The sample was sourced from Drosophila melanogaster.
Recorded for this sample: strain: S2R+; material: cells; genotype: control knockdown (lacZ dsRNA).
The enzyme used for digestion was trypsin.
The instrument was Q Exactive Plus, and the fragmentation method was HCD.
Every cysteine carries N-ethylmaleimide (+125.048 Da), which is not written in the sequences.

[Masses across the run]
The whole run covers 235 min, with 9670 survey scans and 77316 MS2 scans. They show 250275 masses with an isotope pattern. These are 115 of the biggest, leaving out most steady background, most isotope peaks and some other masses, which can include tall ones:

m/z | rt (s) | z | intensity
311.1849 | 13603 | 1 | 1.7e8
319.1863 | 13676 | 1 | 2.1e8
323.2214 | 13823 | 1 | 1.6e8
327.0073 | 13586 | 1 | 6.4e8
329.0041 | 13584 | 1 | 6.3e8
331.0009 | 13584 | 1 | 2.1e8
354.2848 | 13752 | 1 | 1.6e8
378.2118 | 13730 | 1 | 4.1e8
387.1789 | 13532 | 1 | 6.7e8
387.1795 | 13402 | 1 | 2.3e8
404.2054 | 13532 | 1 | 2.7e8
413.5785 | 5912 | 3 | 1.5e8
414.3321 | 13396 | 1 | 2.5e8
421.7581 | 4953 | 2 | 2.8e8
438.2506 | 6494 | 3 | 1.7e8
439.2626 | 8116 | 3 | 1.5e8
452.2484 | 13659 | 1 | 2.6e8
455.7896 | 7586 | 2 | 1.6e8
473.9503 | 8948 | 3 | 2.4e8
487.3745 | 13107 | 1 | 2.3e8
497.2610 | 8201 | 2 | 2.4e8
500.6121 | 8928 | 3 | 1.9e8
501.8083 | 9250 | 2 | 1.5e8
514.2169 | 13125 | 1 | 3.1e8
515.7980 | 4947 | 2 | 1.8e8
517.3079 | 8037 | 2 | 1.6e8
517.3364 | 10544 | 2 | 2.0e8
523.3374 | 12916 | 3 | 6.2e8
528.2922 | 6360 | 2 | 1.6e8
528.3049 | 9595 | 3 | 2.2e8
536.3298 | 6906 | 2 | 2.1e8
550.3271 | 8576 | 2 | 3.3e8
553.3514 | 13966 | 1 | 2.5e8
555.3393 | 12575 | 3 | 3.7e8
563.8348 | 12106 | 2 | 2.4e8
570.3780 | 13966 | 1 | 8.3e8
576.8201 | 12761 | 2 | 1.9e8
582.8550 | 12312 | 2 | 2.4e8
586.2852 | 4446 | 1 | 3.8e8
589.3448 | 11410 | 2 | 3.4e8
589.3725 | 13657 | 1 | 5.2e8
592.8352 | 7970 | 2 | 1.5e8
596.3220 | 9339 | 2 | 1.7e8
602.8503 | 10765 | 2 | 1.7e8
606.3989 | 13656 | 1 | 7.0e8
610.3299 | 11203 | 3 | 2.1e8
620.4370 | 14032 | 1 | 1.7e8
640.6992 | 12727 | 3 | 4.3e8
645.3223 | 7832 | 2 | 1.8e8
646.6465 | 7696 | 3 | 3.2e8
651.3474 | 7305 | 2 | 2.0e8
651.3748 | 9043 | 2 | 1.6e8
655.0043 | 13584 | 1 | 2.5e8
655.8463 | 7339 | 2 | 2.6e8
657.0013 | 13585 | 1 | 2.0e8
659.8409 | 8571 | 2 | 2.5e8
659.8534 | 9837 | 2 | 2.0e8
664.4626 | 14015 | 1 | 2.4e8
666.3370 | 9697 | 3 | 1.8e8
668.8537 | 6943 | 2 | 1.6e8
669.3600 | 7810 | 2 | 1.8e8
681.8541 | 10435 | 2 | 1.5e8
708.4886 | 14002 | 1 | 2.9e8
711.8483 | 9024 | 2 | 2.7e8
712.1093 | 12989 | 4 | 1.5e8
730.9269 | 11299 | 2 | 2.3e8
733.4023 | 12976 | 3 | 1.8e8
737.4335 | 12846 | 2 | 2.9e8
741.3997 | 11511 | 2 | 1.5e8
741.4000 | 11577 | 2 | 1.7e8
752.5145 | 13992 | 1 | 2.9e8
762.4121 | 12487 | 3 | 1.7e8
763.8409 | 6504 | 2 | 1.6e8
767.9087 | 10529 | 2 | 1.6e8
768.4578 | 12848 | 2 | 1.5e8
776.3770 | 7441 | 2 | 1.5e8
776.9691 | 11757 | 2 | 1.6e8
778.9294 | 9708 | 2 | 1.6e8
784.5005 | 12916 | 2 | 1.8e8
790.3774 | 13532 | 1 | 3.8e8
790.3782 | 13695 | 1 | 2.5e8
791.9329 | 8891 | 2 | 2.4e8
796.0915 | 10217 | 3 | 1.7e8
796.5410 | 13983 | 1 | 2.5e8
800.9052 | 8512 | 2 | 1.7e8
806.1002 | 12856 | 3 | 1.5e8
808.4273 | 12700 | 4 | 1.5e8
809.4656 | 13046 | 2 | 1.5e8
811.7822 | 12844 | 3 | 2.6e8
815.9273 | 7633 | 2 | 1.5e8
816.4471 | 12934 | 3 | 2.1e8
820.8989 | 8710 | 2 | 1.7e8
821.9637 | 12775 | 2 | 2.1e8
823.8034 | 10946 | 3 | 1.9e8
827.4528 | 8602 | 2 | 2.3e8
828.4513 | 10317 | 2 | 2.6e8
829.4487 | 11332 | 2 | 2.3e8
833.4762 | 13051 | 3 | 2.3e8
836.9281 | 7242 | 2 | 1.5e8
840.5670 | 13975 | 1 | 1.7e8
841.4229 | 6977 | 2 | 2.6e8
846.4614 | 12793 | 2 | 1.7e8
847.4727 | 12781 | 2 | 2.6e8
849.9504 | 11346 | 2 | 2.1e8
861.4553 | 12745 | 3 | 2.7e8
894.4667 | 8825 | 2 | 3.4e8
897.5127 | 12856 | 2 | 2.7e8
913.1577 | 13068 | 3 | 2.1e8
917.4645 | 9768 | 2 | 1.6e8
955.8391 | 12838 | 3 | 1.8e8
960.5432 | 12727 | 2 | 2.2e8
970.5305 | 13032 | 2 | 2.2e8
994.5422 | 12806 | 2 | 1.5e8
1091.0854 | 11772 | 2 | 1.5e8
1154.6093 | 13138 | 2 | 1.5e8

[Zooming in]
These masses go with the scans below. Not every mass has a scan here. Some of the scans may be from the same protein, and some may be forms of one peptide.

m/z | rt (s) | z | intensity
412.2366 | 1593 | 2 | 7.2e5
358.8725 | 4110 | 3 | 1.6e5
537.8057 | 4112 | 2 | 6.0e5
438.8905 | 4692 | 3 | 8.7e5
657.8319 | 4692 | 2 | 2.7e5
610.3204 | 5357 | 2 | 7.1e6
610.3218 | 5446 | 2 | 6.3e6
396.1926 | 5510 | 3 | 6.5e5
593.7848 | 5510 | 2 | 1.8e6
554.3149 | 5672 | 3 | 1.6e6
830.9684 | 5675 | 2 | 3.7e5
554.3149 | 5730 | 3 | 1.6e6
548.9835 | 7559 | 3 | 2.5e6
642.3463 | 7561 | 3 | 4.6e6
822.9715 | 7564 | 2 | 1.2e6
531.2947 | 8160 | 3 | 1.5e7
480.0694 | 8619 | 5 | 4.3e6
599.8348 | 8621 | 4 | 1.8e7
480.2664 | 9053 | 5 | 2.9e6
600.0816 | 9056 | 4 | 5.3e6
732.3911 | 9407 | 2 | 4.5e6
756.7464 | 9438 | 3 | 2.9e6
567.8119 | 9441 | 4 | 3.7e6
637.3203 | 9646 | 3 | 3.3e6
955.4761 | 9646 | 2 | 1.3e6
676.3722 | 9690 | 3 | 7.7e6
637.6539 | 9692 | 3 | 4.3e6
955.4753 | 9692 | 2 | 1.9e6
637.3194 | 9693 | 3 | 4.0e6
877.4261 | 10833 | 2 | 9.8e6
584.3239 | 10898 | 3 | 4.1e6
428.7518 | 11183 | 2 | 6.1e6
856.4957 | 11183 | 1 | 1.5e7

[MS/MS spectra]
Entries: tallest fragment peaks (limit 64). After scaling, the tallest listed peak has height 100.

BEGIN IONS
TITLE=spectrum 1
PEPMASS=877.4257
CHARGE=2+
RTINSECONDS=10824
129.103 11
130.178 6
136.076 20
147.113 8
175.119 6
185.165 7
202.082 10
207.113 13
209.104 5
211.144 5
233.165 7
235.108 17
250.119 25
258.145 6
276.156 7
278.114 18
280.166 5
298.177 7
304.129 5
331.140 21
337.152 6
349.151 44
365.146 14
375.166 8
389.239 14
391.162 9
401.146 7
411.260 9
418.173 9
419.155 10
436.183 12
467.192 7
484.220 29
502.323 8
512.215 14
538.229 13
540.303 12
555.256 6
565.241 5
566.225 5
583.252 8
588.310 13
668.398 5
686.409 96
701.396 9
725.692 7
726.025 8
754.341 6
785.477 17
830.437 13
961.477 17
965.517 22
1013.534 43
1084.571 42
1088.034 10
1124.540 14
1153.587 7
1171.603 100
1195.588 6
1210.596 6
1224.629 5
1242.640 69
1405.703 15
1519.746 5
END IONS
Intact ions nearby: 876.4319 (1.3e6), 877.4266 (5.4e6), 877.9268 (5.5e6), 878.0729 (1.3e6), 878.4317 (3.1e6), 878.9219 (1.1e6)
Explained peaks: 129.103 (y1-H2O), 136.076 (immonium Y), 147.113 (y1), 202.082 (SN internal), 207.113 (a2), 235.108 (b2), 250.119 (NY-CO internal), 258.145 (y2-H2O), 276.156 (y2), 278.114 (NY internal), 280.166 (PSL-H2O internal), 298.177 (PSL internal), 331.140 (b3-H2O), 349.151 (b3), 365.146 (SNY internal), 389.239 (y3), 411.260 (PSLL internal), 436.183 (SNYA internal), 484.220 (a4), 502.323 (y4), 512.215 (b4), 540.303 (PSLLE internal), 555.256 (a5), 565.241 (b5-H2O), 566.225 (b5-NH3), 583.252 (b5), 668.398 (y6-H2O), 686.409 (y6), 785.477 (y7), 1013.534 (y8), 1084.571 (y9), 1153.587 (y10-H2O), 1171.603 (y10), 1224.629 (y11-H2O), 1242.640 (y11), 1405.703 (y12), 1519.746 (y13)
Call: FSNYASACVPSLLEK (secure)
From: Protein mini spindles (msps, Q9VEZ3)

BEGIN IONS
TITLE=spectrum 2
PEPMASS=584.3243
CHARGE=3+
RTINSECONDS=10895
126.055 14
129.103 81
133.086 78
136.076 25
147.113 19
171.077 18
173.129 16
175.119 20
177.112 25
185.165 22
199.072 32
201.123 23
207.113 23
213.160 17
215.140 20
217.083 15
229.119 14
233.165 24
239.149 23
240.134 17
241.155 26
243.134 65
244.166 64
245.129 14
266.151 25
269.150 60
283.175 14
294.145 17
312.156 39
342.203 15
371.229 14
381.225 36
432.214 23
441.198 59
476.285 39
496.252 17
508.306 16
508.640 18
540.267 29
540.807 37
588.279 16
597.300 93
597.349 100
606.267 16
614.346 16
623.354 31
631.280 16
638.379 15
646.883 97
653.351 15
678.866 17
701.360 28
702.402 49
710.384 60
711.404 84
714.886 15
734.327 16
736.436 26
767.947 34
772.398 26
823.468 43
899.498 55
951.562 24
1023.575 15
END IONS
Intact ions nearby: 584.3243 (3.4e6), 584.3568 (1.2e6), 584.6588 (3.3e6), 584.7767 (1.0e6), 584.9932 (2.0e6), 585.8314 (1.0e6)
Explained peaks: 129.103 (y1-H2O), 147.113 (y1), 173.129 (SL-CO internal), 185.165 (VL-CO internal), 199.072 (b2-H2O), 201.123 (SL internal), 213.160 (VL internal), 215.140 (LT internal), 217.083 (b2), 229.119 (EV internal), 243.134 (LE internal), 244.166 (y2), 312.156 (b3-H2O), 342.203 (LEV internal), 371.229 (LEK internal), 381.225 (y3), 441.198 (b4-H2O), 476.285 (y8 2+), 496.252 (y4), 540.267 (b5-H2O), 540.807 (y9 2+), 597.300 (y5), 597.349 (y10 2+), 646.883 (y11 2+), 653.351 (b6-H2O), 702.402 (y12-H2O 2+), 710.384 (y6), 711.404 (y12 2+), 767.947 (y13 2+), 823.468 (y7), 951.562 (y8), 1023.575 (b9-H2O)
Call: ESLEVLEKLLTDHPK (secure)
From: Protein mini spindles (msps, Q9VEZ3)

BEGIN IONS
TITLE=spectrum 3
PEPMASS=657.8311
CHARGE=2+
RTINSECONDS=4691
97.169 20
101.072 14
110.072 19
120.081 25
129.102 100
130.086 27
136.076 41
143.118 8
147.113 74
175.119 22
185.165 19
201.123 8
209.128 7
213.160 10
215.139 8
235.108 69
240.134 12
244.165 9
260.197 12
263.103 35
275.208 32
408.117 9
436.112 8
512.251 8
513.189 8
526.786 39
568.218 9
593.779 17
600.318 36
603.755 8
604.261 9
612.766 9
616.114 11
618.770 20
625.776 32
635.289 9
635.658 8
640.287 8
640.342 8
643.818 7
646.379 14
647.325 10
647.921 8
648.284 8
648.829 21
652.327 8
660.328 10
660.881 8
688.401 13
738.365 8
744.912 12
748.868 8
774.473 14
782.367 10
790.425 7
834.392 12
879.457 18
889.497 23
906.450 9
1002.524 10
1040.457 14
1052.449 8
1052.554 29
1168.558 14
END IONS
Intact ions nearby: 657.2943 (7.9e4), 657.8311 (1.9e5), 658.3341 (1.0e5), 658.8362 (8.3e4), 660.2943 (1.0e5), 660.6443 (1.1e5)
Explained peaks: 120.081 (immonium F), 129.102 (y1-H2O), 130.086 (y1-NH3), 136.076 (immonium Y), 147.113 (y1), 235.108 (a2), 263.103 (b2), 275.208 (y2), 526.786 (y8 2+), 600.318 (y9 2+), 646.379 (y5), 648.829 (precursor-H2O 2+), 774.473 (y6), 782.367 (b6), 889.497 (y7), 1040.457 (b8), 1052.554 (y8), 1168.558 (b9)
Call: DFYDKLEEKK (secure)
From: Protein mini spindles (msps, Q9VEZ3)

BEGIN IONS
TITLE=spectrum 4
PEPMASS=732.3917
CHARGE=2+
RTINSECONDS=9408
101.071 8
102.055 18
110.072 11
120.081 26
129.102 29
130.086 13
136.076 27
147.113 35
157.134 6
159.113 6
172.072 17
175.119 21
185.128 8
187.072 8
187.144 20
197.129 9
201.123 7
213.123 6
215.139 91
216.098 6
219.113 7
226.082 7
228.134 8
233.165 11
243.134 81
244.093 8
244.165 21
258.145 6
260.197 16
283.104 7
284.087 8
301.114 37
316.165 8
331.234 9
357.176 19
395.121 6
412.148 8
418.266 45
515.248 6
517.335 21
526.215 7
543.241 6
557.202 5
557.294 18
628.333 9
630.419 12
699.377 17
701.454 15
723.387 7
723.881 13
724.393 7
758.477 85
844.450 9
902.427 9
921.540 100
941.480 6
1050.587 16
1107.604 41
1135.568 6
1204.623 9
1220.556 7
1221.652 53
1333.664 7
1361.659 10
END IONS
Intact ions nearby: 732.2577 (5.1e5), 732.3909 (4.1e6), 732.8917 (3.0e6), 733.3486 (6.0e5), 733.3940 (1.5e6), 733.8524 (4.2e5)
Explained peaks: 102.055 (immonium E), 129.102 (y1-H2O), 130.086 (y1-NH3), 136.076 (immonium Y), 147.113 (y1), 157.134 (AL-CO internal), 172.072 (NG internal), 185.128 (AL internal), 187.072 (GE internal), 215.139 (a2), 216.098 (EN-CO internal), 226.082 (EN-H2O internal), 243.134 (b2), 244.093 (EN internal), 258.145 (VSA internal), 260.197 (y2), 283.104 (ENG-H2O internal), 301.114 (ENG internal), 331.234 (y3), 357.176 (b3), 418.266 (y4), 515.248 (a5), 517.335 (y5), 526.215 (b5-NH3), 543.241 (b5), 630.419 (y6), 701.454 (y7), 723.387 (precursor-H2O 2+), 723.881 (precursor-NH3 2+), 758.477 (y8), 921.540 (y9), 1050.587 (y10), 1107.604 (y11), 1204.623 (y12-NH3), 1221.652 (y12), 1333.664 (y13-NH3)
Call: LENGEYGALVSALK (secure)
From: Protein mini spindles (msps, Q9VEZ3)

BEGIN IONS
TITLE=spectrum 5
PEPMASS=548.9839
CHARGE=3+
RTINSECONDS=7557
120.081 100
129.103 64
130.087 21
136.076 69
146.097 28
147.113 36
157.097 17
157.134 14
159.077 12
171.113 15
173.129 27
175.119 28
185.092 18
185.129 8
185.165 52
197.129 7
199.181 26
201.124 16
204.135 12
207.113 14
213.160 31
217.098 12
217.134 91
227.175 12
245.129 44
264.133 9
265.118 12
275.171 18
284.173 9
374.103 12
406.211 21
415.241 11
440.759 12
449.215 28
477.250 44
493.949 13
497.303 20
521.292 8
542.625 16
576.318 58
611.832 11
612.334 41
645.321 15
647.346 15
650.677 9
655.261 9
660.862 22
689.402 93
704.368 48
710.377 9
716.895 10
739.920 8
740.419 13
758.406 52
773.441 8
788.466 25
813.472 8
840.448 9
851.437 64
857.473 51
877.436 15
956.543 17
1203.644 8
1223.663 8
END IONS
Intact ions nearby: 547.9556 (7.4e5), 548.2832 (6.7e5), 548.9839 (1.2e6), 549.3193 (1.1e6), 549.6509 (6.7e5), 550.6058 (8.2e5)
Explained peaks: 129.103 (y1-H2O), 130.087 (y1-NH3), 147.113 (y1), 185.165 (a2), 204.135 (y2), 213.160 (b2), 275.171 (y3), 406.211 (y4), 415.241 (LVAM internal), 477.250 (y5), 576.318 (y6), 689.402 (y7), 716.895 (y14 2+), 758.406 (b7), 773.441 (y15 2+), 788.466 (y8), 840.448 (b8-NH3), 857.473 (b8), 956.543 (b9), 1203.644 (y12)
Call: VITKDSNVVLVAMAGK (secure)
From: Protein mini spindles (msps, Q9VEZ3)

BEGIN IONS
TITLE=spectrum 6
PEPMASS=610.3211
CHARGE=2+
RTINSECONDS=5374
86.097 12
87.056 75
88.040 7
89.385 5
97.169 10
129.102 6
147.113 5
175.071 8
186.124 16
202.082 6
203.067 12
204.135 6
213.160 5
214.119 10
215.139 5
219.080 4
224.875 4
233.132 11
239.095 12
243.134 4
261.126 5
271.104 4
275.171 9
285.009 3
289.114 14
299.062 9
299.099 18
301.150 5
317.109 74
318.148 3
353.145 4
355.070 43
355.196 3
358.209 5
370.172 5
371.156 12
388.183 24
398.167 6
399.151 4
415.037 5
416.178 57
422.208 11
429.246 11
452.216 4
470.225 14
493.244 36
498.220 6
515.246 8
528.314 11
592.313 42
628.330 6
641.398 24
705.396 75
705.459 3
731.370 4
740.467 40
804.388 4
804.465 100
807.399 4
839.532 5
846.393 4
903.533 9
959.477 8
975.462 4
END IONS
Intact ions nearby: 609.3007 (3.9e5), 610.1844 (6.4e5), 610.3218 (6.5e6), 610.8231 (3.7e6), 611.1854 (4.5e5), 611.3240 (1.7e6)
Against scan 5, this peptide measures about 425.30 Da lighter. The peaks in common include scan 5's y1, y2 and y3.
Explained peaks: 86.097 (immonium L/I), 87.056 (immonium N), 88.040 (a1), 129.102 (y1-H2O), 147.113 (y1), 175.071 (a2), 186.124 (y2-H2O), 202.082 (SN internal), 203.067 (b2), 204.135 (y2), 213.160 (VL internal), 214.119 (NV internal), 219.080 (AM(+15.99) internal), 275.171 (y3), 289.114 (a3), 299.099 (b3-H2O), 301.150 (SNV internal), 317.109 (b3), 318.148 (VAM(+15.99) internal), 358.209 (y4-CH4SO), 388.183 (a4), 398.167 (b4-H2O), 399.151 (b4-NH3), 416.178 (b4), 422.208 (y4), 429.246 (y5-CH4SO), 493.244 (y5), 498.220 (b5-NH3), 515.246 (b5), 528.314 (y6-CH4SO), 592.313 (y6), 628.330 (b6), 641.398 (y7-CH4SO), 705.396 (y7), 740.467 (y8-CH4SO), 804.465 (y8), 839.532 (y9-CH4SO), 903.533 (y9)
Call: DSNVVLVAM(+15.99)AGK (secure)
From: Protein mini spindles (msps, Q9VEZ3)

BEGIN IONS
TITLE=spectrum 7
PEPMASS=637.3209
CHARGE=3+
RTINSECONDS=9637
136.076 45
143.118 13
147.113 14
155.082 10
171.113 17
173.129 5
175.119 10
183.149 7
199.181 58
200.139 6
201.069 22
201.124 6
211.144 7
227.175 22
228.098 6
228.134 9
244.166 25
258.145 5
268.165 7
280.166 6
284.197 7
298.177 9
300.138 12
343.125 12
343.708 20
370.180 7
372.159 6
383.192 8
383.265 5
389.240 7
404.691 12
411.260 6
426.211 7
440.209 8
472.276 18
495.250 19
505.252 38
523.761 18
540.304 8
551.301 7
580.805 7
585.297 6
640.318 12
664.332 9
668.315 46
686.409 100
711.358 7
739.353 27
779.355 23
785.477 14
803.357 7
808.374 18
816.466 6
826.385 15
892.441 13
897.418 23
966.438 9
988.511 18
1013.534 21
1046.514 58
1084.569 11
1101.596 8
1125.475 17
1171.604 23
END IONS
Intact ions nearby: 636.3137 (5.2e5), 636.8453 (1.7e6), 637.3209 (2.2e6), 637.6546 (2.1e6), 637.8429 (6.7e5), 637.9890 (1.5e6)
Relative to scan 1, this peptide measures about 156.10 Da heavier. Shared peaks include that scan's y1, y3, y6, y7, y8, y9 and y10. Shifted by that mass: that scan's b3 to 505.252 (b4 here), b4 to 668.315 (b5 here), b5 to 739.353 (b6 here).
Explained peaks: 136.076 (immonium Y), 147.113 (y1), 173.129 (SL-CO internal), 199.181 (LL-CO internal), 201.124 (SL internal), 227.175 (LL internal), 258.145 (y2-H2O), 280.166 (PSL-H2O internal), 298.177 (PSL internal), 343.708 (y6 2+), 370.180 (b6 2+), 389.240 (y3), 404.691 (b7-H2O 2+), 411.260 (PSLL internal), 440.209 (b8-H2O 2+), 505.252 (b4), 540.304 (PSLLE internal), 640.318 (a5), 668.315 (b5), 686.409 (y6), 711.358 (a6), 739.353 (b6), 785.477 (y7), 808.374 (b7-H2O), 826.385 (b7), 897.418 (b8), 1013.534 (y8), 1084.569 (y9), 1125.475 (b9), 1171.604 (y10)
Call: RFSNYASACVPSLLEK (secure)
From: Protein mini spindles (msps, Q9VEZ3)

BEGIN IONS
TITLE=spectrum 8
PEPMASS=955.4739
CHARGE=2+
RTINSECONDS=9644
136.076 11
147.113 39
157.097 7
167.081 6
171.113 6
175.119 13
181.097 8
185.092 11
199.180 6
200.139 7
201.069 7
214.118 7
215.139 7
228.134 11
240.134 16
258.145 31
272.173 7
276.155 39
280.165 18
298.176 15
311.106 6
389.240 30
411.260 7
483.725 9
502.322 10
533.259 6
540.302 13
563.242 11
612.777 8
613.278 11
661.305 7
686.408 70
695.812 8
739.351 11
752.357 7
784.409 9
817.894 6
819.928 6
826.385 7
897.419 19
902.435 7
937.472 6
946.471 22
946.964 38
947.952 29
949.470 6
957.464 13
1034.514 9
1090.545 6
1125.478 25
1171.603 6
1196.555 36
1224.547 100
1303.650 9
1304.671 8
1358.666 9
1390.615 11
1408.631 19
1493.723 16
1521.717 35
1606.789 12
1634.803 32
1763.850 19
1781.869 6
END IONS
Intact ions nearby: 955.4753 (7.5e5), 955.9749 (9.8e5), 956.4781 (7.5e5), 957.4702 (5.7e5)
The same neutral mass as scan 7, at another charge and at about the same time. The peaks in common include scan 7's b6, b7, b8, b9, y1, y3, y6 and y10.
Explained peaks: 136.076 (immonium Y), 147.113 (y1), 157.097 (PS-CO internal), 167.081 (PS-H2O internal), 185.092 (PS internal), 258.145 (y2-H2O), 276.155 (y2), 280.165 (PSL-H2O internal), 298.176 (PSL internal), 389.240 (y3), 411.260 (PSLL internal), 502.322 (y4), 540.302 (PSLLE internal), 563.242 (b9 2+), 612.777 (b10 2+), 613.278 (b10 2+ 13C), 661.305 (b11 2+), 686.408 (y6), 695.812 (b12-H2O 2+), 739.351 (b6), 752.357 (b13-H2O 2+), 826.385 (b7), 897.419 (b8), 946.471 (precursor-H2O 2+), 946.964 (precursor-NH3 2+), 1125.478 (b9), 1171.603 (y10), 1196.555 (a10), 1224.547 (b10), 1390.615 (b12-H2O), 1408.631 (b12), 1493.723 (a13), 1521.717 (b13), 1606.789 (y14), 1634.803 (b14), 1763.850 (b15)
Call: RFSNYASACVPSLLEK (secure)
From: Protein mini spindles (msps, Q9VEZ3)

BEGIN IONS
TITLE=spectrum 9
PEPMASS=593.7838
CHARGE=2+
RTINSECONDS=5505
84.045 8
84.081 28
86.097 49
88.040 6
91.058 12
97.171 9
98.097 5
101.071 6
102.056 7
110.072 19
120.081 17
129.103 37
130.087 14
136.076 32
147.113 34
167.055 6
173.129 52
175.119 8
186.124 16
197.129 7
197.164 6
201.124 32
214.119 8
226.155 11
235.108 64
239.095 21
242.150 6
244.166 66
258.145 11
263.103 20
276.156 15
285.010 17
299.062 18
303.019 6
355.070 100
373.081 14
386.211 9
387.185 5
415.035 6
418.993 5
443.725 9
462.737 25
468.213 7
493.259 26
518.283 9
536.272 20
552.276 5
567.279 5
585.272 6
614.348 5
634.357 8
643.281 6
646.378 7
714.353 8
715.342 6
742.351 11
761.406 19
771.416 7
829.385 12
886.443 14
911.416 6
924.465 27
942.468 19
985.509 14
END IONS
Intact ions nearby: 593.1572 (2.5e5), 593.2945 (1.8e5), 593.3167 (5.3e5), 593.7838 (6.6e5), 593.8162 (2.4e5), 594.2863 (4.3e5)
Relative to scan 3, the neutral mass is about 128.09 Da lighter. The peaks in common include scan 3's b2 and y1. Shifted by that mass, divided by the ion's charge: that scan's y5 to 518.283 (y4 here), y6 to 646.378 (y5 here), y7 to 761.406 (y6 here), y8 to 924.465 (y7 here), y8 2+ to 462.737 (y7 2+ here).
Explained peaks: 84.045 (immonium E-H2O), 84.081 (immonium K-NH3), 86.097 (immonium L/I), 88.040 (a1), 102.056 (immonium E), 120.081 (immonium F), 129.103 (y1-H2O), 130.087 (y1-NH3), 136.076 (immonium Y), 147.113 (y1), 235.108 (a2), 258.145 (y2-H2O), 263.103 (b2), 276.156 (y2), 387.185 (y3-H2O), 462.737 (y7 2+), 518.283 (y4), 536.272 (y8 2+), 585.272 (precursor-NH3 2+), 646.378 (y5), 761.406 (y6), 911.416 (b7), 924.465 (y7)
Call: DFYDKLEEK (secure)
From: Protein mini spindles (msps, Q9VEZ3)

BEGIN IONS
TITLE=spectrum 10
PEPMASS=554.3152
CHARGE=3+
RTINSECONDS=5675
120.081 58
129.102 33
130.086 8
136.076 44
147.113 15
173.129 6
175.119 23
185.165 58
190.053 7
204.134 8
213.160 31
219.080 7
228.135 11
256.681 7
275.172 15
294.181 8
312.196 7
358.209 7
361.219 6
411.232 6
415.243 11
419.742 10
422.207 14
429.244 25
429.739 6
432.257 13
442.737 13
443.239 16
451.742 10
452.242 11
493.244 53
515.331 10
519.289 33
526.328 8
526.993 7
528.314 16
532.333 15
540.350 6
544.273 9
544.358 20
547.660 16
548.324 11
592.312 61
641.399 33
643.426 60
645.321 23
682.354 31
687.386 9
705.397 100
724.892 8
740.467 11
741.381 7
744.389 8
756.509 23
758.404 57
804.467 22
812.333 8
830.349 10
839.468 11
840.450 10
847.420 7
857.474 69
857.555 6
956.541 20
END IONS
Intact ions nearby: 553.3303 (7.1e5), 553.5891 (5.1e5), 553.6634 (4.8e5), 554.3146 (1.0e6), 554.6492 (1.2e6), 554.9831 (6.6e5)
Relative to scan 5, the neutral mass is about 15.99 Da heavier. Shared peaks include scan 5's b2, b7, b8, b9, y1, y2 and y3. Shifted by that mass: that scan's y4 to 422.207, y5 to 493.244, y6 to 592.312, y7 to 705.397, y8 to 804.467.
Explained peaks: 129.102 (y1-H2O), 130.086 (y1-NH3), 147.113 (y1), 185.165 (a2), 204.134 (y2), 213.160 (b2), 219.080 (AM(+15.99) internal), 275.172 (y3), 358.209 (y4-CH4SO), 422.207 (y4), 429.244 (b8 2+), 493.244 (y5), 528.314 (y6-CH4SO), 592.312 (y6), 641.399 (y7-CH4SO), 705.397 (y7), 724.892 (y14 2+), 740.467 (y8-CH4SO), 741.381 (b7-NH3), 758.404 (b7), 804.467 (y8), 839.468 (b8-H2O), 840.450 (b8-NH3), 857.474 (b8), 956.541 (b9)
Call: VITKDSNVVLVAM(+15.99)AGK (secure)
From: Protein mini spindles (msps, Q9VEZ3)
Probable second peptide in the scan: QFHTDNSFYSASVR [z=3] - 175.119 (y1), 361.219 (y3), 432.257 (y4), 519.289 (y5), 682.354 (y6), 830.349 (b7)

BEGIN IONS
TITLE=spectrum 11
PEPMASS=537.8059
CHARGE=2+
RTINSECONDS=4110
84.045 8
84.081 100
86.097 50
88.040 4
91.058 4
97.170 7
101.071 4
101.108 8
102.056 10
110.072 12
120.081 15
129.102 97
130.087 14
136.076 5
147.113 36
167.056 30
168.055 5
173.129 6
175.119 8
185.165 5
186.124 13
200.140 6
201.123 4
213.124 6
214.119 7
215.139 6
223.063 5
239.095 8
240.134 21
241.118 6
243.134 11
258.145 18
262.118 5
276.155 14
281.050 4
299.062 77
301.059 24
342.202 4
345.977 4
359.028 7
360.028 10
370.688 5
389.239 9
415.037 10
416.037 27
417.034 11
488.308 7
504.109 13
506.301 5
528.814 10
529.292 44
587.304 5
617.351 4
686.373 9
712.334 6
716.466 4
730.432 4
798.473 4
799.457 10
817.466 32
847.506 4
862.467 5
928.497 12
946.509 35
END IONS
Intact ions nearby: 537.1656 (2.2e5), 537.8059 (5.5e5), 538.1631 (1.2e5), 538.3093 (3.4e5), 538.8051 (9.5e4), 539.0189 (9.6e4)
Explained peaks: 84.045 (immonium E-H2O), 84.081 (immonium K-NH3), 86.097 (immonium L/I), 101.108 (a1), 102.056 (immonium E), 129.102 (y1-H2O), 130.087 (y1-NH3), 147.113 (y1), 240.134 (b2-H2O), 241.118 (b2-NH3), 258.145 (b2), 276.155 (y2), 342.202 (LEV internal), 389.239 (y3), 488.308 (y4), 529.292 (precursor-NH3 2+), 587.304 (b5), 617.351 (y5), 686.373 (b6), 730.432 (y6), 799.457 (b7), 817.466 (y7), 928.497 (b8), 946.509 (y8)
Call: KESLEVLEK (secure)
From: Protein mini spindles (msps, Q9VEZ3)

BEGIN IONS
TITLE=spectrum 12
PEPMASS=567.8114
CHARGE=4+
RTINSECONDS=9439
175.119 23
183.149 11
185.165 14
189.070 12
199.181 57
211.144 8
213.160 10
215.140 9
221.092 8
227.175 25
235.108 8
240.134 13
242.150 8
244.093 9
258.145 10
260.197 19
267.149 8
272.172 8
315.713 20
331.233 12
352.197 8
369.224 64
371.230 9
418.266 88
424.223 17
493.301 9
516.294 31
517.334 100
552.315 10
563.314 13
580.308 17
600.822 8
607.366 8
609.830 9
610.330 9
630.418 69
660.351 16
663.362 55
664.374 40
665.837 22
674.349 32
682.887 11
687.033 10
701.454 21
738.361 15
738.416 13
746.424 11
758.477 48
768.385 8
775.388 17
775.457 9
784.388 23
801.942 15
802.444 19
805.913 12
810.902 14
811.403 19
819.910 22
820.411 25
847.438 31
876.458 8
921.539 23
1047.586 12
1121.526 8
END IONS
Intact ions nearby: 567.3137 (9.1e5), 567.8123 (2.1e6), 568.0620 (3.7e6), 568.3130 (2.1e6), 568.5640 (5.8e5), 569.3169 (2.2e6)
Against scan 4, the neutral mass is about 804.45 Da heavier. Shared peaks include scan 4's y2, y3, y4, y5, y6, y7, y8 and y9. Shifted by that mass: that scan's b2 to 1047.586 (b9 here).
Explained peaks: 185.165 (LV-CO internal), 199.181 (a2), 213.160 (LV internal), 215.140 (LT internal), 221.092 (YG internal), 227.175 (b2), 240.134 (VSA-H2O internal), 242.150 (GAL internal), 244.093 (EN internal), 258.145 (VSA internal), 260.197 (y2), 315.713 (y6 2+), 331.233 (y3), 371.230 (y8-NH3 2+), 418.266 (y4), 517.334 (y5), 552.315 (a5), 563.314 (precursor-H2O 4+), 580.308 (b5), 600.822 (b11-H2O 2+), 609.830 (b11 2+), 610.330 (b11 2+ 13C), 630.418 (y6), 665.837 (b12-NH3 2+), 674.349 (b12 2+), 701.454 (y7), 758.477 (y8), 775.388 (b14-H2O 2+), 784.388 (b14 2+), 810.902 (b15-H2O 2+), 811.403 (b15-NH3 2+), 819.910 (b15 2+), 820.411 (b15 2+ 13C), 876.458 (b16 2+), 921.539 (y9), 1047.586 (b9)
Call: LLTDHPKLENGEYGALVSALK (secure)
From: Protein mini spindles (msps, Q9VEZ3)

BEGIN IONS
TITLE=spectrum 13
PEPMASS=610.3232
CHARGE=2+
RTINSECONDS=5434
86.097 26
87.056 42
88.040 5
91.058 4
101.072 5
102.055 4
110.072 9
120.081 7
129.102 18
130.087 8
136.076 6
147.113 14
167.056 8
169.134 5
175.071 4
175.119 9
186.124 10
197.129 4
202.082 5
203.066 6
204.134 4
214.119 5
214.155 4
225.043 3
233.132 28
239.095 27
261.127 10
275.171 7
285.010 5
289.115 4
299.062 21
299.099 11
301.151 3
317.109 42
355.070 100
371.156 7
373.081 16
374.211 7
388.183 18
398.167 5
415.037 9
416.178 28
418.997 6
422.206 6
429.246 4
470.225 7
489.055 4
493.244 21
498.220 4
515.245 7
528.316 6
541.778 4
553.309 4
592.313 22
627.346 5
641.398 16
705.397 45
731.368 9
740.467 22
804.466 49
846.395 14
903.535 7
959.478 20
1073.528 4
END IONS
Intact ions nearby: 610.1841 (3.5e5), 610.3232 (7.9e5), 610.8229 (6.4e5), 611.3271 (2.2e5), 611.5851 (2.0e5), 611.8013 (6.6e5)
Same precursor as scan 6. Shared peaks include scan 6's y2, y3, y4, y5, y6, y7, y8 and y9.
Explained peaks: 86.097 (immonium L/I), 87.056 (immonium N), 88.040 (a1), 129.102 (y1-H2O), 130.087 (y1-NH3), 147.113 (y1), 175.071 (a2), 186.124 (y2-H2O), 203.066 (b2), 204.134 (y2), 275.171 (y3), 289.115 (a3), 299.099 (b3-H2O), 301.151 (SNV internal), 317.109 (b3), 388.183 (a4), 398.167 (b4-H2O), 416.178 (b4), 422.206 (y4), 429.246 (y5-CH4SO), 493.244 (y5), 498.220 (b5-NH3), 515.245 (b5), 528.316 (y6-CH4SO), 592.313 (y6), 641.398 (y7-CH4SO), 705.397 (y7), 740.467 (y8-CH4SO), 804.466 (y8), 903.535 (y9), 1073.528 (b11)
Call: DSNVVLVAM(+15.99)AGK (secure)
From: Protein mini spindles (msps, Q9VEZ3)
Probable second peptide in the scan: M(+15.99)ILDGEIQER [z=2] - 175.119 (y1), 261.127 (b2), 374.211 (b3), 731.368 (y6), 846.395 (y7), 959.478 (y8)

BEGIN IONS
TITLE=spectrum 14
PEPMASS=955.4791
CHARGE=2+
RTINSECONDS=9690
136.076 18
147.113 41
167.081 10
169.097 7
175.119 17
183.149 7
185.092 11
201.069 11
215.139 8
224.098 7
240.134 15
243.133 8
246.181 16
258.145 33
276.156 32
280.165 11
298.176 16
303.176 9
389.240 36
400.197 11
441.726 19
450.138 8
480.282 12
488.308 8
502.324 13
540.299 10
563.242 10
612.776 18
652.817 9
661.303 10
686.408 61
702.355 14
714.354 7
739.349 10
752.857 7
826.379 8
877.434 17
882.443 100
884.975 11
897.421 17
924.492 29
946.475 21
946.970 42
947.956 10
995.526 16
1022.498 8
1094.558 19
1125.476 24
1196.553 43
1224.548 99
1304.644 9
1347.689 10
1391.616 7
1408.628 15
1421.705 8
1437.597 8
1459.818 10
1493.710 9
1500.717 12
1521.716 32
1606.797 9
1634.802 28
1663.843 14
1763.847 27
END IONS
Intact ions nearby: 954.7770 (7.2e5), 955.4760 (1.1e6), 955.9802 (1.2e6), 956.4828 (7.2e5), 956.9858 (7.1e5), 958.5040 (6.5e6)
Same neutral mass as scan 7, in a different charge state. Shared peaks include that scan's b6, b7, b8, b9, y1, y3 and y6.
Explained peaks: 136.076 (immonium Y), 147.113 (y1), 167.081 (PS-H2O internal), 185.092 (PS internal), 215.139 (LE-CO internal), 243.133 (LE internal), 258.145 (y2-H2O), 276.156 (y2), 280.165 (PSL-H2O internal), 298.176 (PSL internal), 389.240 (y3), 502.324 (y4), 540.299 (PSLLE internal), 563.242 (b9 2+), 612.776 (b10 2+), 661.303 (b11 2+), 686.408 (y6), 739.349 (b6), 752.857 (b13-NH3 2+), 826.379 (b7), 877.434 (y15 2+), 897.421 (b8), 946.475 (precursor-H2O 2+), 946.970 (precursor-NH3 2+), 995.526 (y8-H2O), 1125.476 (b9), 1196.553 (a10), 1224.548 (b10), 1391.616 (b12-NH3), 1408.628 (b12), 1521.716 (b13), 1606.797 (a14), 1634.802 (b14), 1763.847 (b15)
Call: RFSNYASACVPSLLEK (secure)
From: Protein mini spindles (msps, Q9VEZ3)

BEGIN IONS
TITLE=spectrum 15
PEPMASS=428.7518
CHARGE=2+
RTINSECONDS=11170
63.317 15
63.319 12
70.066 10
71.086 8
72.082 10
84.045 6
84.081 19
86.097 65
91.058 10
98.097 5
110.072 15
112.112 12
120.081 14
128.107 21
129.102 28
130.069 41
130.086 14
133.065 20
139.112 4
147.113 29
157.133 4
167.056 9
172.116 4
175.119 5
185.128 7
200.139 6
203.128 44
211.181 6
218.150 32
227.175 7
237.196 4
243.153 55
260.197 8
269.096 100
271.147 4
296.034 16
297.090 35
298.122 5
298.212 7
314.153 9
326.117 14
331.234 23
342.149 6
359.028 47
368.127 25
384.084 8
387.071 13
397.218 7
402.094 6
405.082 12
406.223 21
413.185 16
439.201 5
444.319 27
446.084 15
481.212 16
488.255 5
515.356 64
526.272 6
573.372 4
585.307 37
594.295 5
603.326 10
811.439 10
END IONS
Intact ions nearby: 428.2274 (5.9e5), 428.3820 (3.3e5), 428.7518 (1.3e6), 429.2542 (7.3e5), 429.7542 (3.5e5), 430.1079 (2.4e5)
Explained peaks: 84.081 (immonium K-NH3), 86.097 (immonium L/I), 129.102 (y1-H2O), 130.086 (y1-NH3), 147.113 (y1), 200.139 (y2-H2O), 218.150 (y2), 298.212 (LAL internal), 314.153 (a2), 331.234 (y3), 342.149 (b2), 413.185 (b3), 444.319 (y4), 515.356 (y5), 526.272 (b4)
Call: CLALLAK (secure)
From: Protein mini spindles (msps, Q9VEZ3)

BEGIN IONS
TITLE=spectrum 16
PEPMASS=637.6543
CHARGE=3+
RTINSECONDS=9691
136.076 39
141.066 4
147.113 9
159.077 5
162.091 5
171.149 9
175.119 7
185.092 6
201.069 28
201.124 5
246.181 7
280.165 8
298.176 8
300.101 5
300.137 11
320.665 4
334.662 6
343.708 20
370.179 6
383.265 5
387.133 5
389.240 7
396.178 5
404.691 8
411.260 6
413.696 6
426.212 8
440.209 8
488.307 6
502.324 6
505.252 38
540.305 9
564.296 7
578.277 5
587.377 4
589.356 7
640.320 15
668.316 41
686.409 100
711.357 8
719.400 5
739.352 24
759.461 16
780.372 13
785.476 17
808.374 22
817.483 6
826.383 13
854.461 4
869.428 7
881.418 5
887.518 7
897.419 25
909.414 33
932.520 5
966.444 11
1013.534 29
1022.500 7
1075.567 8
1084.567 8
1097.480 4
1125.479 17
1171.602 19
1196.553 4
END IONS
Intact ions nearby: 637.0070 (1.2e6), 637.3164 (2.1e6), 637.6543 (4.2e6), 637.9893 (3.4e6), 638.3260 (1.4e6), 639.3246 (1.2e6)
Explained peaks: 136.076 (immonium Y), 141.066 (AS-H2O internal), 147.113 (y1), 159.077 (AS internal), 185.092 (PS internal), 201.124 (SL internal), 280.165 (PSL-H2O internal), 298.176 (PSL internal), 300.101 (AC internal), 334.662 (b5 2+), 343.708 (y6 2+), 370.179 (b6 2+), 387.133 (SAC internal), 389.240 (y3), 404.691 (b7-H2O 2+), 411.260 (PSLL internal), 413.696 (b7 2+), 440.209 (b8-H2O 2+), 502.324 (y4), 505.252 (b4), 540.305 (PSLLE internal), 589.356 (y5), 640.320 (a5), 668.316 (b5), 686.409 (y6), 711.357 (a6), 739.352 (b6), 785.476 (y7), 808.374 (b7-H2O), 826.383 (b7), 869.428 (a8), 897.419 (b8), 1013.534 (y8), 1084.567 (y9), 1097.480 (a9), 1125.479 (b9), 1171.602 (y10)
Call: RFSNYASACVPSLLEK at M+1 (secure)
From: Protein mini spindles (msps, Q9VEZ3)

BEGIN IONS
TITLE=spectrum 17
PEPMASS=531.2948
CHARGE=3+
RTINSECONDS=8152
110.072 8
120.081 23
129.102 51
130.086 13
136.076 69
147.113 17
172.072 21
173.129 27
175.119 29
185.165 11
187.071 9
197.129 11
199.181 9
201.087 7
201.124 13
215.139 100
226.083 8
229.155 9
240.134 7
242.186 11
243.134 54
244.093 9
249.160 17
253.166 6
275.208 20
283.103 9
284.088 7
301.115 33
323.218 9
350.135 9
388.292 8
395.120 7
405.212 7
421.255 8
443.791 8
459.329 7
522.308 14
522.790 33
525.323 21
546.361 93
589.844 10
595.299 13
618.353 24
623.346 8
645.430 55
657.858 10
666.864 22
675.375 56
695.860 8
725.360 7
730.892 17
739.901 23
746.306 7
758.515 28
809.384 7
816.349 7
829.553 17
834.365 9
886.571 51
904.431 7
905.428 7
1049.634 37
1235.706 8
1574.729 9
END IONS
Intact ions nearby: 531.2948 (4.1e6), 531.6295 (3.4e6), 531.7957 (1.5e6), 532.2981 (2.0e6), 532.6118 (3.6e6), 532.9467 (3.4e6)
Against scan 4, this peptide measures about 128.09 Da heavier. Recurring here: that scan's b2 and y1. Moved by the same mass: that scan's y2 to 388.292 (y3 here), y3 to 459.329 (y4 here), y4 to 546.361 (y5 here), y5 to 645.430 (y6 here), y6 to 758.515 (y7 here).
Explained peaks: 129.102 (y1-H2O), 130.086 (y1-NH3), 136.076 (immonium Y), 147.113 (y1), 172.072 (NG internal), 187.071 (GE internal), 215.139 (a2), 226.083 (EN-H2O internal), 242.186 (LK internal), 243.134 (b2), 244.093 (EN internal), 275.208 (y2), 283.103 (ENG-H2O internal), 301.115 (ENG internal), 323.218 (y6 2+), 350.135 (GEY internal), 388.292 (y3), 405.212 (YGAL internal), 443.791 (y9 2+), 459.329 (y4), 525.323 (y10 2+), 546.361 (y5), 589.844 (y11 2+), 618.353 (y12 2+), 645.430 (y6), 666.864 (y13-NH3 2+), 675.375 (y13 2+), 730.892 (y14-H2O 2+), 739.901 (y14 2+), 746.306 (b7-NH3), 758.515 (y7), 816.349 (b8-H2O), 829.553 (y8), 834.365 (b8), 886.571 (y9), 1049.634 (y10), 1235.706 (y12)
Call: LENGEYGALVSALKK (secure)
From: Protein mini spindles (msps, Q9VEZ3)

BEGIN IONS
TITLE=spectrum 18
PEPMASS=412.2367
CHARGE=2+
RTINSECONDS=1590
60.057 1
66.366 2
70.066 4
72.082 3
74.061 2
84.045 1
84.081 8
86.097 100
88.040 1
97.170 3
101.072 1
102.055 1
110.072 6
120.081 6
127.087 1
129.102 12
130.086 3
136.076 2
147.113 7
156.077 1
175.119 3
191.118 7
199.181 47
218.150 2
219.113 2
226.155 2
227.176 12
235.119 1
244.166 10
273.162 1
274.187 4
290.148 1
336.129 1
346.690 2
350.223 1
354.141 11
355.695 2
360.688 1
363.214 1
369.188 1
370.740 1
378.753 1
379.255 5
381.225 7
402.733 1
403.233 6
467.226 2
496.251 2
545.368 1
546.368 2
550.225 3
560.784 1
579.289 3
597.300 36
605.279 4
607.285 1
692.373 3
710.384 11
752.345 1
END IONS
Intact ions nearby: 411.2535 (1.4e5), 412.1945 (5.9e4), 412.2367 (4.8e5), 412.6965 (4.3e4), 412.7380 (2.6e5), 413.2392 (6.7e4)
Against scan 2, the neutral mass is about 927.49 Da lighter. The peaks in common include that scan's y1, y2, y3, y4, y5 and y6.
Explained peaks: 70.066 (immonium P), 74.061 (immonium T), 84.081 (immonium K-NH3), 86.097 (immonium L/I), 88.040 (immonium D), 110.072 (immonium H), 129.102 (y1-H2O), 130.086 (y1-NH3), 147.113 (y1), 199.181 (a2), 226.155 (y2-H2O), 227.176 (b2), 235.119 (HP internal), 244.166 (y2), 290.148 (y5-H2O 2+), 336.129 (TDH-H2O internal), 346.690 (y6-H2O 2+), 354.141 (TDH internal), 355.695 (y6 2+), 363.214 (y3-H2O), 381.225 (y3), 403.233 (precursor-H2O 2+), 467.226 (LTDH internal), 496.251 (y4), 579.289 (y5-H2O), 597.300 (y5), 692.373 (y6-H2O), 710.384 (y6)
Call: LLTDHPK (secure)
From: Protein mini spindles (msps, Q9VEZ3)

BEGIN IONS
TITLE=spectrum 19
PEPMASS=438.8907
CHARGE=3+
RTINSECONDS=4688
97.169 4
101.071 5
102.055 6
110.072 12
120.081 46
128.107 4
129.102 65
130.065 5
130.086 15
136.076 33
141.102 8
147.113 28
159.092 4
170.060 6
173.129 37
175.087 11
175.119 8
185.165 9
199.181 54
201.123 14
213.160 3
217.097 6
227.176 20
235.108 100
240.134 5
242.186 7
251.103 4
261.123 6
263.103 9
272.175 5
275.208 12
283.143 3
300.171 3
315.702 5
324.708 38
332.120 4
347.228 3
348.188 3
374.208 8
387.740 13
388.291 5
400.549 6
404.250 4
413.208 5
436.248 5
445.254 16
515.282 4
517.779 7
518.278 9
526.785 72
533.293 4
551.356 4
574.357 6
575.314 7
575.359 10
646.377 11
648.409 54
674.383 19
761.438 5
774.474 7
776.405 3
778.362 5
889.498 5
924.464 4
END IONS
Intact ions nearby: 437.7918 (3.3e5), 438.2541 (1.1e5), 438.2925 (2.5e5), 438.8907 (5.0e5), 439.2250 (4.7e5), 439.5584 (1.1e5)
Same neutral mass as scan 3, at another charge and at about the same time. Recurring here: that scan's b2, y1, y2, y5, y6, y7 and y8 2+.
Explained peaks: 102.055 (immonium E), 120.081 (immonium F), 129.102 (y1-H2O), 130.086 (y1-NH3), 136.076 (immonium Y), 147.113 (y1), 235.108 (a2), 242.186 (KL internal), 263.103 (b2), 275.208 (y2), 387.740 (y6 2+), 400.549 (y9 3+), 404.250 (y3), 436.248 (y7-H2O 2+), 445.254 (y7 2+), 515.282 (y4-H2O), 517.779 (y8-H2O 2+), 518.278 (y8-H2O 2+ 13C), 526.785 (y8 2+), 533.293 (y4), 646.377 (y5), 774.474 (y6), 889.498 (y7)
Call: DFYDKLEEKK (secure)
From: Protein mini spindles (msps, Q9VEZ3)

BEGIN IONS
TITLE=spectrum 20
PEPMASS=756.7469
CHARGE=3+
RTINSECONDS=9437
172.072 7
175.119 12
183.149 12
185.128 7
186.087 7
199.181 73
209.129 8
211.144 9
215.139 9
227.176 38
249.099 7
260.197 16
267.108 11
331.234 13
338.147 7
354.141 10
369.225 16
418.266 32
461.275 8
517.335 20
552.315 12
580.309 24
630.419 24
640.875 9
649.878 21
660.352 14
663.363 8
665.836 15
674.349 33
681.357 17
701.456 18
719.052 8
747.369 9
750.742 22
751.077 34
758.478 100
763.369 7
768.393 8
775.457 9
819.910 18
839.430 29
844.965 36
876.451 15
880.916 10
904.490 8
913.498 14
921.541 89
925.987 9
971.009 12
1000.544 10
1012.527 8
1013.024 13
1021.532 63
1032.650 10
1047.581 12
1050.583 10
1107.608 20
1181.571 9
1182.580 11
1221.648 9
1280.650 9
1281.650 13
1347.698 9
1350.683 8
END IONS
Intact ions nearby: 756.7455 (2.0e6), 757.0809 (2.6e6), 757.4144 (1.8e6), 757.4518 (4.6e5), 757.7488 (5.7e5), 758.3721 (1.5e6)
The same neutral mass as scan 12, at another charge and at about the same time. The peaks in common include scan 12's y2, y3, y4, y5, y6, y7, y8 and y9.
Explained peaks: 172.072 (NG internal), 185.128 (AL internal), 199.181 (a2), 215.139 (LT internal), 227.176 (b2), 260.197 (y2), 331.234 (y3), 354.141 (TDH internal), 418.266 (y4), 461.275 (y9 2+), 517.335 (y5), 552.315 (a5), 580.309 (b5), 630.419 (y6), 665.836 (b12-NH3 2+), 674.349 (b12 2+), 681.357 (y19 3+), 701.456 (y7), 719.052 (y20 3+), 747.369 (b13-NH3 2+), 750.742 (precursor-H2O 3+), 751.077 (precursor-NH3 3+), 758.478 (y8), 819.910 (b15 2+), 844.965 (y16 2+), 876.451 (b16 2+), 904.490 (y17-H2O 2+), 913.498 (y17 2+), 921.541 (y9), 925.987 (b17 2+), 971.009 (y18 2+), 1012.527 (y19-H2O 2+), 1013.024 (y19-NH3 2+), 1021.532 (y19 2+), 1047.581 (b9), 1050.583 (y10), 1107.608 (y11), 1221.648 (y12), 1347.698 (b12), 1350.683 (y13)
Call: LLTDHPKLENGEYGALVSALK (secure)
From: Protein mini spindles (msps, Q9VEZ3)

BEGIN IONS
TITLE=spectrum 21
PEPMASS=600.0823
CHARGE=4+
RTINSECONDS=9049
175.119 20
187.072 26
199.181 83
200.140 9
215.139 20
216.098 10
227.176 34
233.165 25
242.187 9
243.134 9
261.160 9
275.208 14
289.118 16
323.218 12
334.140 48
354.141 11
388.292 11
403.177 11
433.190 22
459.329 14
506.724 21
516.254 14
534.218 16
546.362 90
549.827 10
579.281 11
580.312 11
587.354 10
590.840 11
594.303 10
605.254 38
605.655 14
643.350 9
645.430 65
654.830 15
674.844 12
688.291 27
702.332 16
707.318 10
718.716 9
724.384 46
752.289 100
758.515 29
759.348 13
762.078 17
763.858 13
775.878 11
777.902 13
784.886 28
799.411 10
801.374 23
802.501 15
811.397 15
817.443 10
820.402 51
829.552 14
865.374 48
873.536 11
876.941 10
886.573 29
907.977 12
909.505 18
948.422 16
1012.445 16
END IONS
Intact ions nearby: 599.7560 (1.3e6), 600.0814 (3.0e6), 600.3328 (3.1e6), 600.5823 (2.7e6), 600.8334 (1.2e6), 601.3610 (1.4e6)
Relative to scan 20, the neutral mass is about 129.08 Da heavier. The peaks in common include that scan's b2 and b5. Shifted by that mass, divided by the ion's charge: scan 20's y16 2+ to 909.505 (y17 2+ here), y19 3+ to 724.384 (y20 3+ here), y20 3+ to 762.078 (y21 3+ here).
Explained peaks: 187.072 (GE internal), 199.181 (a2), 215.139 (LT internal), 227.176 (b2), 242.187 (KL internal), 243.134 (LE internal), 275.208 (y2), 323.218 (y6 2+), 354.141 (TDH internal), 388.292 (y3), 459.329 (y4), 546.362 (y5), 580.312 (b5), 645.430 (y6), 674.844 (b12 2+), 724.384 (y20 3+), 758.515 (y7), 762.078 (y21 3+), 775.878 (b14-H2O 2+), 784.886 (b14 2+), 811.397 (b15-H2O 2+), 820.402 (b15 2+), 829.552 (y8), 876.941 (b16 2+), 886.573 (y9), 909.505 (y17 2+)
Call: LLTDHPKLEN(+0.98)GEYGALVSALKK (probable)
From: Protein mini spindles (msps, Q9VEZ3)

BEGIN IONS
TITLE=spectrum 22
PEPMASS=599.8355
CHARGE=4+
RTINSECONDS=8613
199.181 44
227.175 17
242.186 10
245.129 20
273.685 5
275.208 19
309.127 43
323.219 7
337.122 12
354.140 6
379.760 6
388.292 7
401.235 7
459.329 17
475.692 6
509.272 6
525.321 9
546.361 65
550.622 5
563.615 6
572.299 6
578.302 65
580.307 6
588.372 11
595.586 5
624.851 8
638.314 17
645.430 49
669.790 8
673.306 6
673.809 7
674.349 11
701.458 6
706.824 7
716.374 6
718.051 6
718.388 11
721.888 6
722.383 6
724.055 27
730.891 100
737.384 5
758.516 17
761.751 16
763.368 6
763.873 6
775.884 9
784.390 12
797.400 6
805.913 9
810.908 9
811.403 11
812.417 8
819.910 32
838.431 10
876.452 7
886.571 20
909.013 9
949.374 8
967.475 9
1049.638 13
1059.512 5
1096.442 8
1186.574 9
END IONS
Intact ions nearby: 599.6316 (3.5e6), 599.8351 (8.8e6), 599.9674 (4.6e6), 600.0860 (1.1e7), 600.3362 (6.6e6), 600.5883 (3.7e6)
Compared with scan 21, this peptide measures about 0.99 Da lighter. The peaks in common include that scan's y2, y3, y4, y5, y6, y6 2+, y7 and y9. Shifted by that mass, divided by the ion's charge: scan 21's b12 2+ to 674.349, b14 2+ to 784.390, b15 2+ to 819.910, b16 2+ to 876.452, y17 2+ to 909.013.
Explained peaks: 199.181 (a2), 227.175 (b2), 242.186 (KL internal), 273.685 (y5 2+), 275.208 (y2), 323.219 (y6 2+), 354.140 (TDH internal), 379.760 (y7 2+), 388.292 (y3), 459.329 (y4), 525.321 (y10 2+), 546.361 (y5), 580.307 (b5), 645.430 (y6), 674.349 (b12 2+), 724.055 (y20 3+), 730.891 (y14-H2O 2+), 758.516 (y7), 761.751 (y21 3+), 775.884 (b14-NH3 2+), 784.390 (b14 2+), 810.908 (b15-H2O 2+), 811.403 (b15-NH3 2+), 819.910 (b15 2+), 876.452 (b16 2+), 886.571 (y9), 909.013 (y17 2+), 1049.638 (y10)
Call: LLTDHPKLENGEYGALVSALKK (secure)
From: Protein mini spindles (msps, Q9VEZ3)

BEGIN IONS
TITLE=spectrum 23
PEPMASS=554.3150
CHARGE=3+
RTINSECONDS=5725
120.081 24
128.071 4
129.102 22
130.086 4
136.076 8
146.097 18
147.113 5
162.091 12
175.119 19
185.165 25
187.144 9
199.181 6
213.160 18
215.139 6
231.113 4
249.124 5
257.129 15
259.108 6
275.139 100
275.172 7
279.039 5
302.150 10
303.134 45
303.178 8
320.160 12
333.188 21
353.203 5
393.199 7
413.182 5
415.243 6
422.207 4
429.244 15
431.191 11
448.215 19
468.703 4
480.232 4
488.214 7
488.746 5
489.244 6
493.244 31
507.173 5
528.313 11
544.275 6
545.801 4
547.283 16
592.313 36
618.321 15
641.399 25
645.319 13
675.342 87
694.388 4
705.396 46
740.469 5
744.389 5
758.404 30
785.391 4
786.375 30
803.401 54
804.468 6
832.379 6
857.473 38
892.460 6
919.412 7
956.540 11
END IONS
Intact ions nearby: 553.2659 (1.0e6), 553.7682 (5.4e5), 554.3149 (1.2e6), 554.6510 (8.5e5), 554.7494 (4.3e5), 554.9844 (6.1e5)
The same precursor as scan 10. Recurring here: scan 10's b9, y1, y3, y4, y5, y6, y7 and y8.
Explained peaks: 129.102 (y1-H2O), 130.086 (y1-NH3), 147.113 (y1), 185.165 (a2), 213.160 (b2), 275.172 (y3), 353.203 (y7 2+), 422.207 (y4), 429.244 (b8 2+), 493.244 (y5), 528.313 (y6-CH4SO), 592.313 (y6), 641.399 (y7-CH4SO), 705.396 (y7), 740.469 (y8-CH4SO), 758.404 (b7), 804.468 (y8), 857.473 (b8), 956.540 (b9)
Call: VITKDSNVVLVAM(+15.99)AGK (secure)
From: Protein mini spindles (msps, Q9VEZ3)

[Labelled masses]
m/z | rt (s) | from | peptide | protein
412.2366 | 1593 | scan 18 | LLTDHPK | msps
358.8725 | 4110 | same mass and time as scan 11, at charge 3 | KESLEVLEK | msps
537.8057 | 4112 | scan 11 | KESLEVLEK | msps
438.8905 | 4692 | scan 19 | DFYDKLEEKK | msps
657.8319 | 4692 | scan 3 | DFYDKLEEKK | msps
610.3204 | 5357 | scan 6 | DSNVVLVAM(+15.99)AGK | msps
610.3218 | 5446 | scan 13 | DSNVVLVAM(+15.99)AGK | msps
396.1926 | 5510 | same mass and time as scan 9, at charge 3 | DFYDKLEEK | msps
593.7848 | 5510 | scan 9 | DFYDKLEEK | msps
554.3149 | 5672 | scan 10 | VITKDSNVVLVAM(+15.99)AGK | msps
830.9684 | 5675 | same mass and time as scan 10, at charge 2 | VITKDSNVVLVAM(+15.99)AGK | msps
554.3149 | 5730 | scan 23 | VITKDSNVVLVAM(+15.99)AGK | msps
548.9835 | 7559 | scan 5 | VITKDSNVVLVAMAGK | msps
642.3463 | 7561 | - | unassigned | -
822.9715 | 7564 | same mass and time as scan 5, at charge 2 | VITKDSNVVLVAMAGK | msps
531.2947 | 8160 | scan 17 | LENGEYGALVSALKK | msps
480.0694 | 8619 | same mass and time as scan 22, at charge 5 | LLTDHPKLENGEYGALVSALKK | msps
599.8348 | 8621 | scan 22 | LLTDHPKLENGEYGALVSALKK | msps
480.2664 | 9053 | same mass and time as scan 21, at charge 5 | LLTDHPKLEN(+0.98)GEYGALVSALKK | msps
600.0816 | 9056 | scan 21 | LLTDHPKLEN(+0.98)GEYGALVSALKK | msps
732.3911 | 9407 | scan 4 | LENGEYGALVSALK | msps
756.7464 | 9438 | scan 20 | LLTDHPKLENGEYGALVSALK | msps
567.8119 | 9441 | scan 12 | LLTDHPKLENGEYGALVSALK | msps
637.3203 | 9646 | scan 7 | RFSNYASACVPSLLEK | msps
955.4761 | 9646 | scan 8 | RFSNYASACVPSLLEK | msps
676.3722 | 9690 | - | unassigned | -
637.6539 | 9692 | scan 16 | RFSNYASACVPSLLEK at M+1 | msps
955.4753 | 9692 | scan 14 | RFSNYASACVPSLLEK | msps
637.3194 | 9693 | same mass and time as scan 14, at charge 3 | RFSNYASACVPSLLEK | msps
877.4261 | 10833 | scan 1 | FSNYASACVPSLLEK | msps
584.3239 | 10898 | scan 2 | ESLEVLEKLLTDHPK | msps
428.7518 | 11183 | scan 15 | CLALLAK | msps
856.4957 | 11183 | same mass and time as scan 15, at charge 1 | CLALLAK | msps

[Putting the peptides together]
- Scans 1, 2, 3, 4, 5, 6, 7, 8, 9, 10, 11, 12, 13, 14, 15, 16, 17, 18, 19, 20, 21, 22 and 23: 14 peptides of Protein mini spindles (msps, Q9VEZ3). These scans cover residues 282-291, 296-349 and 354-369 of its 2042 residues.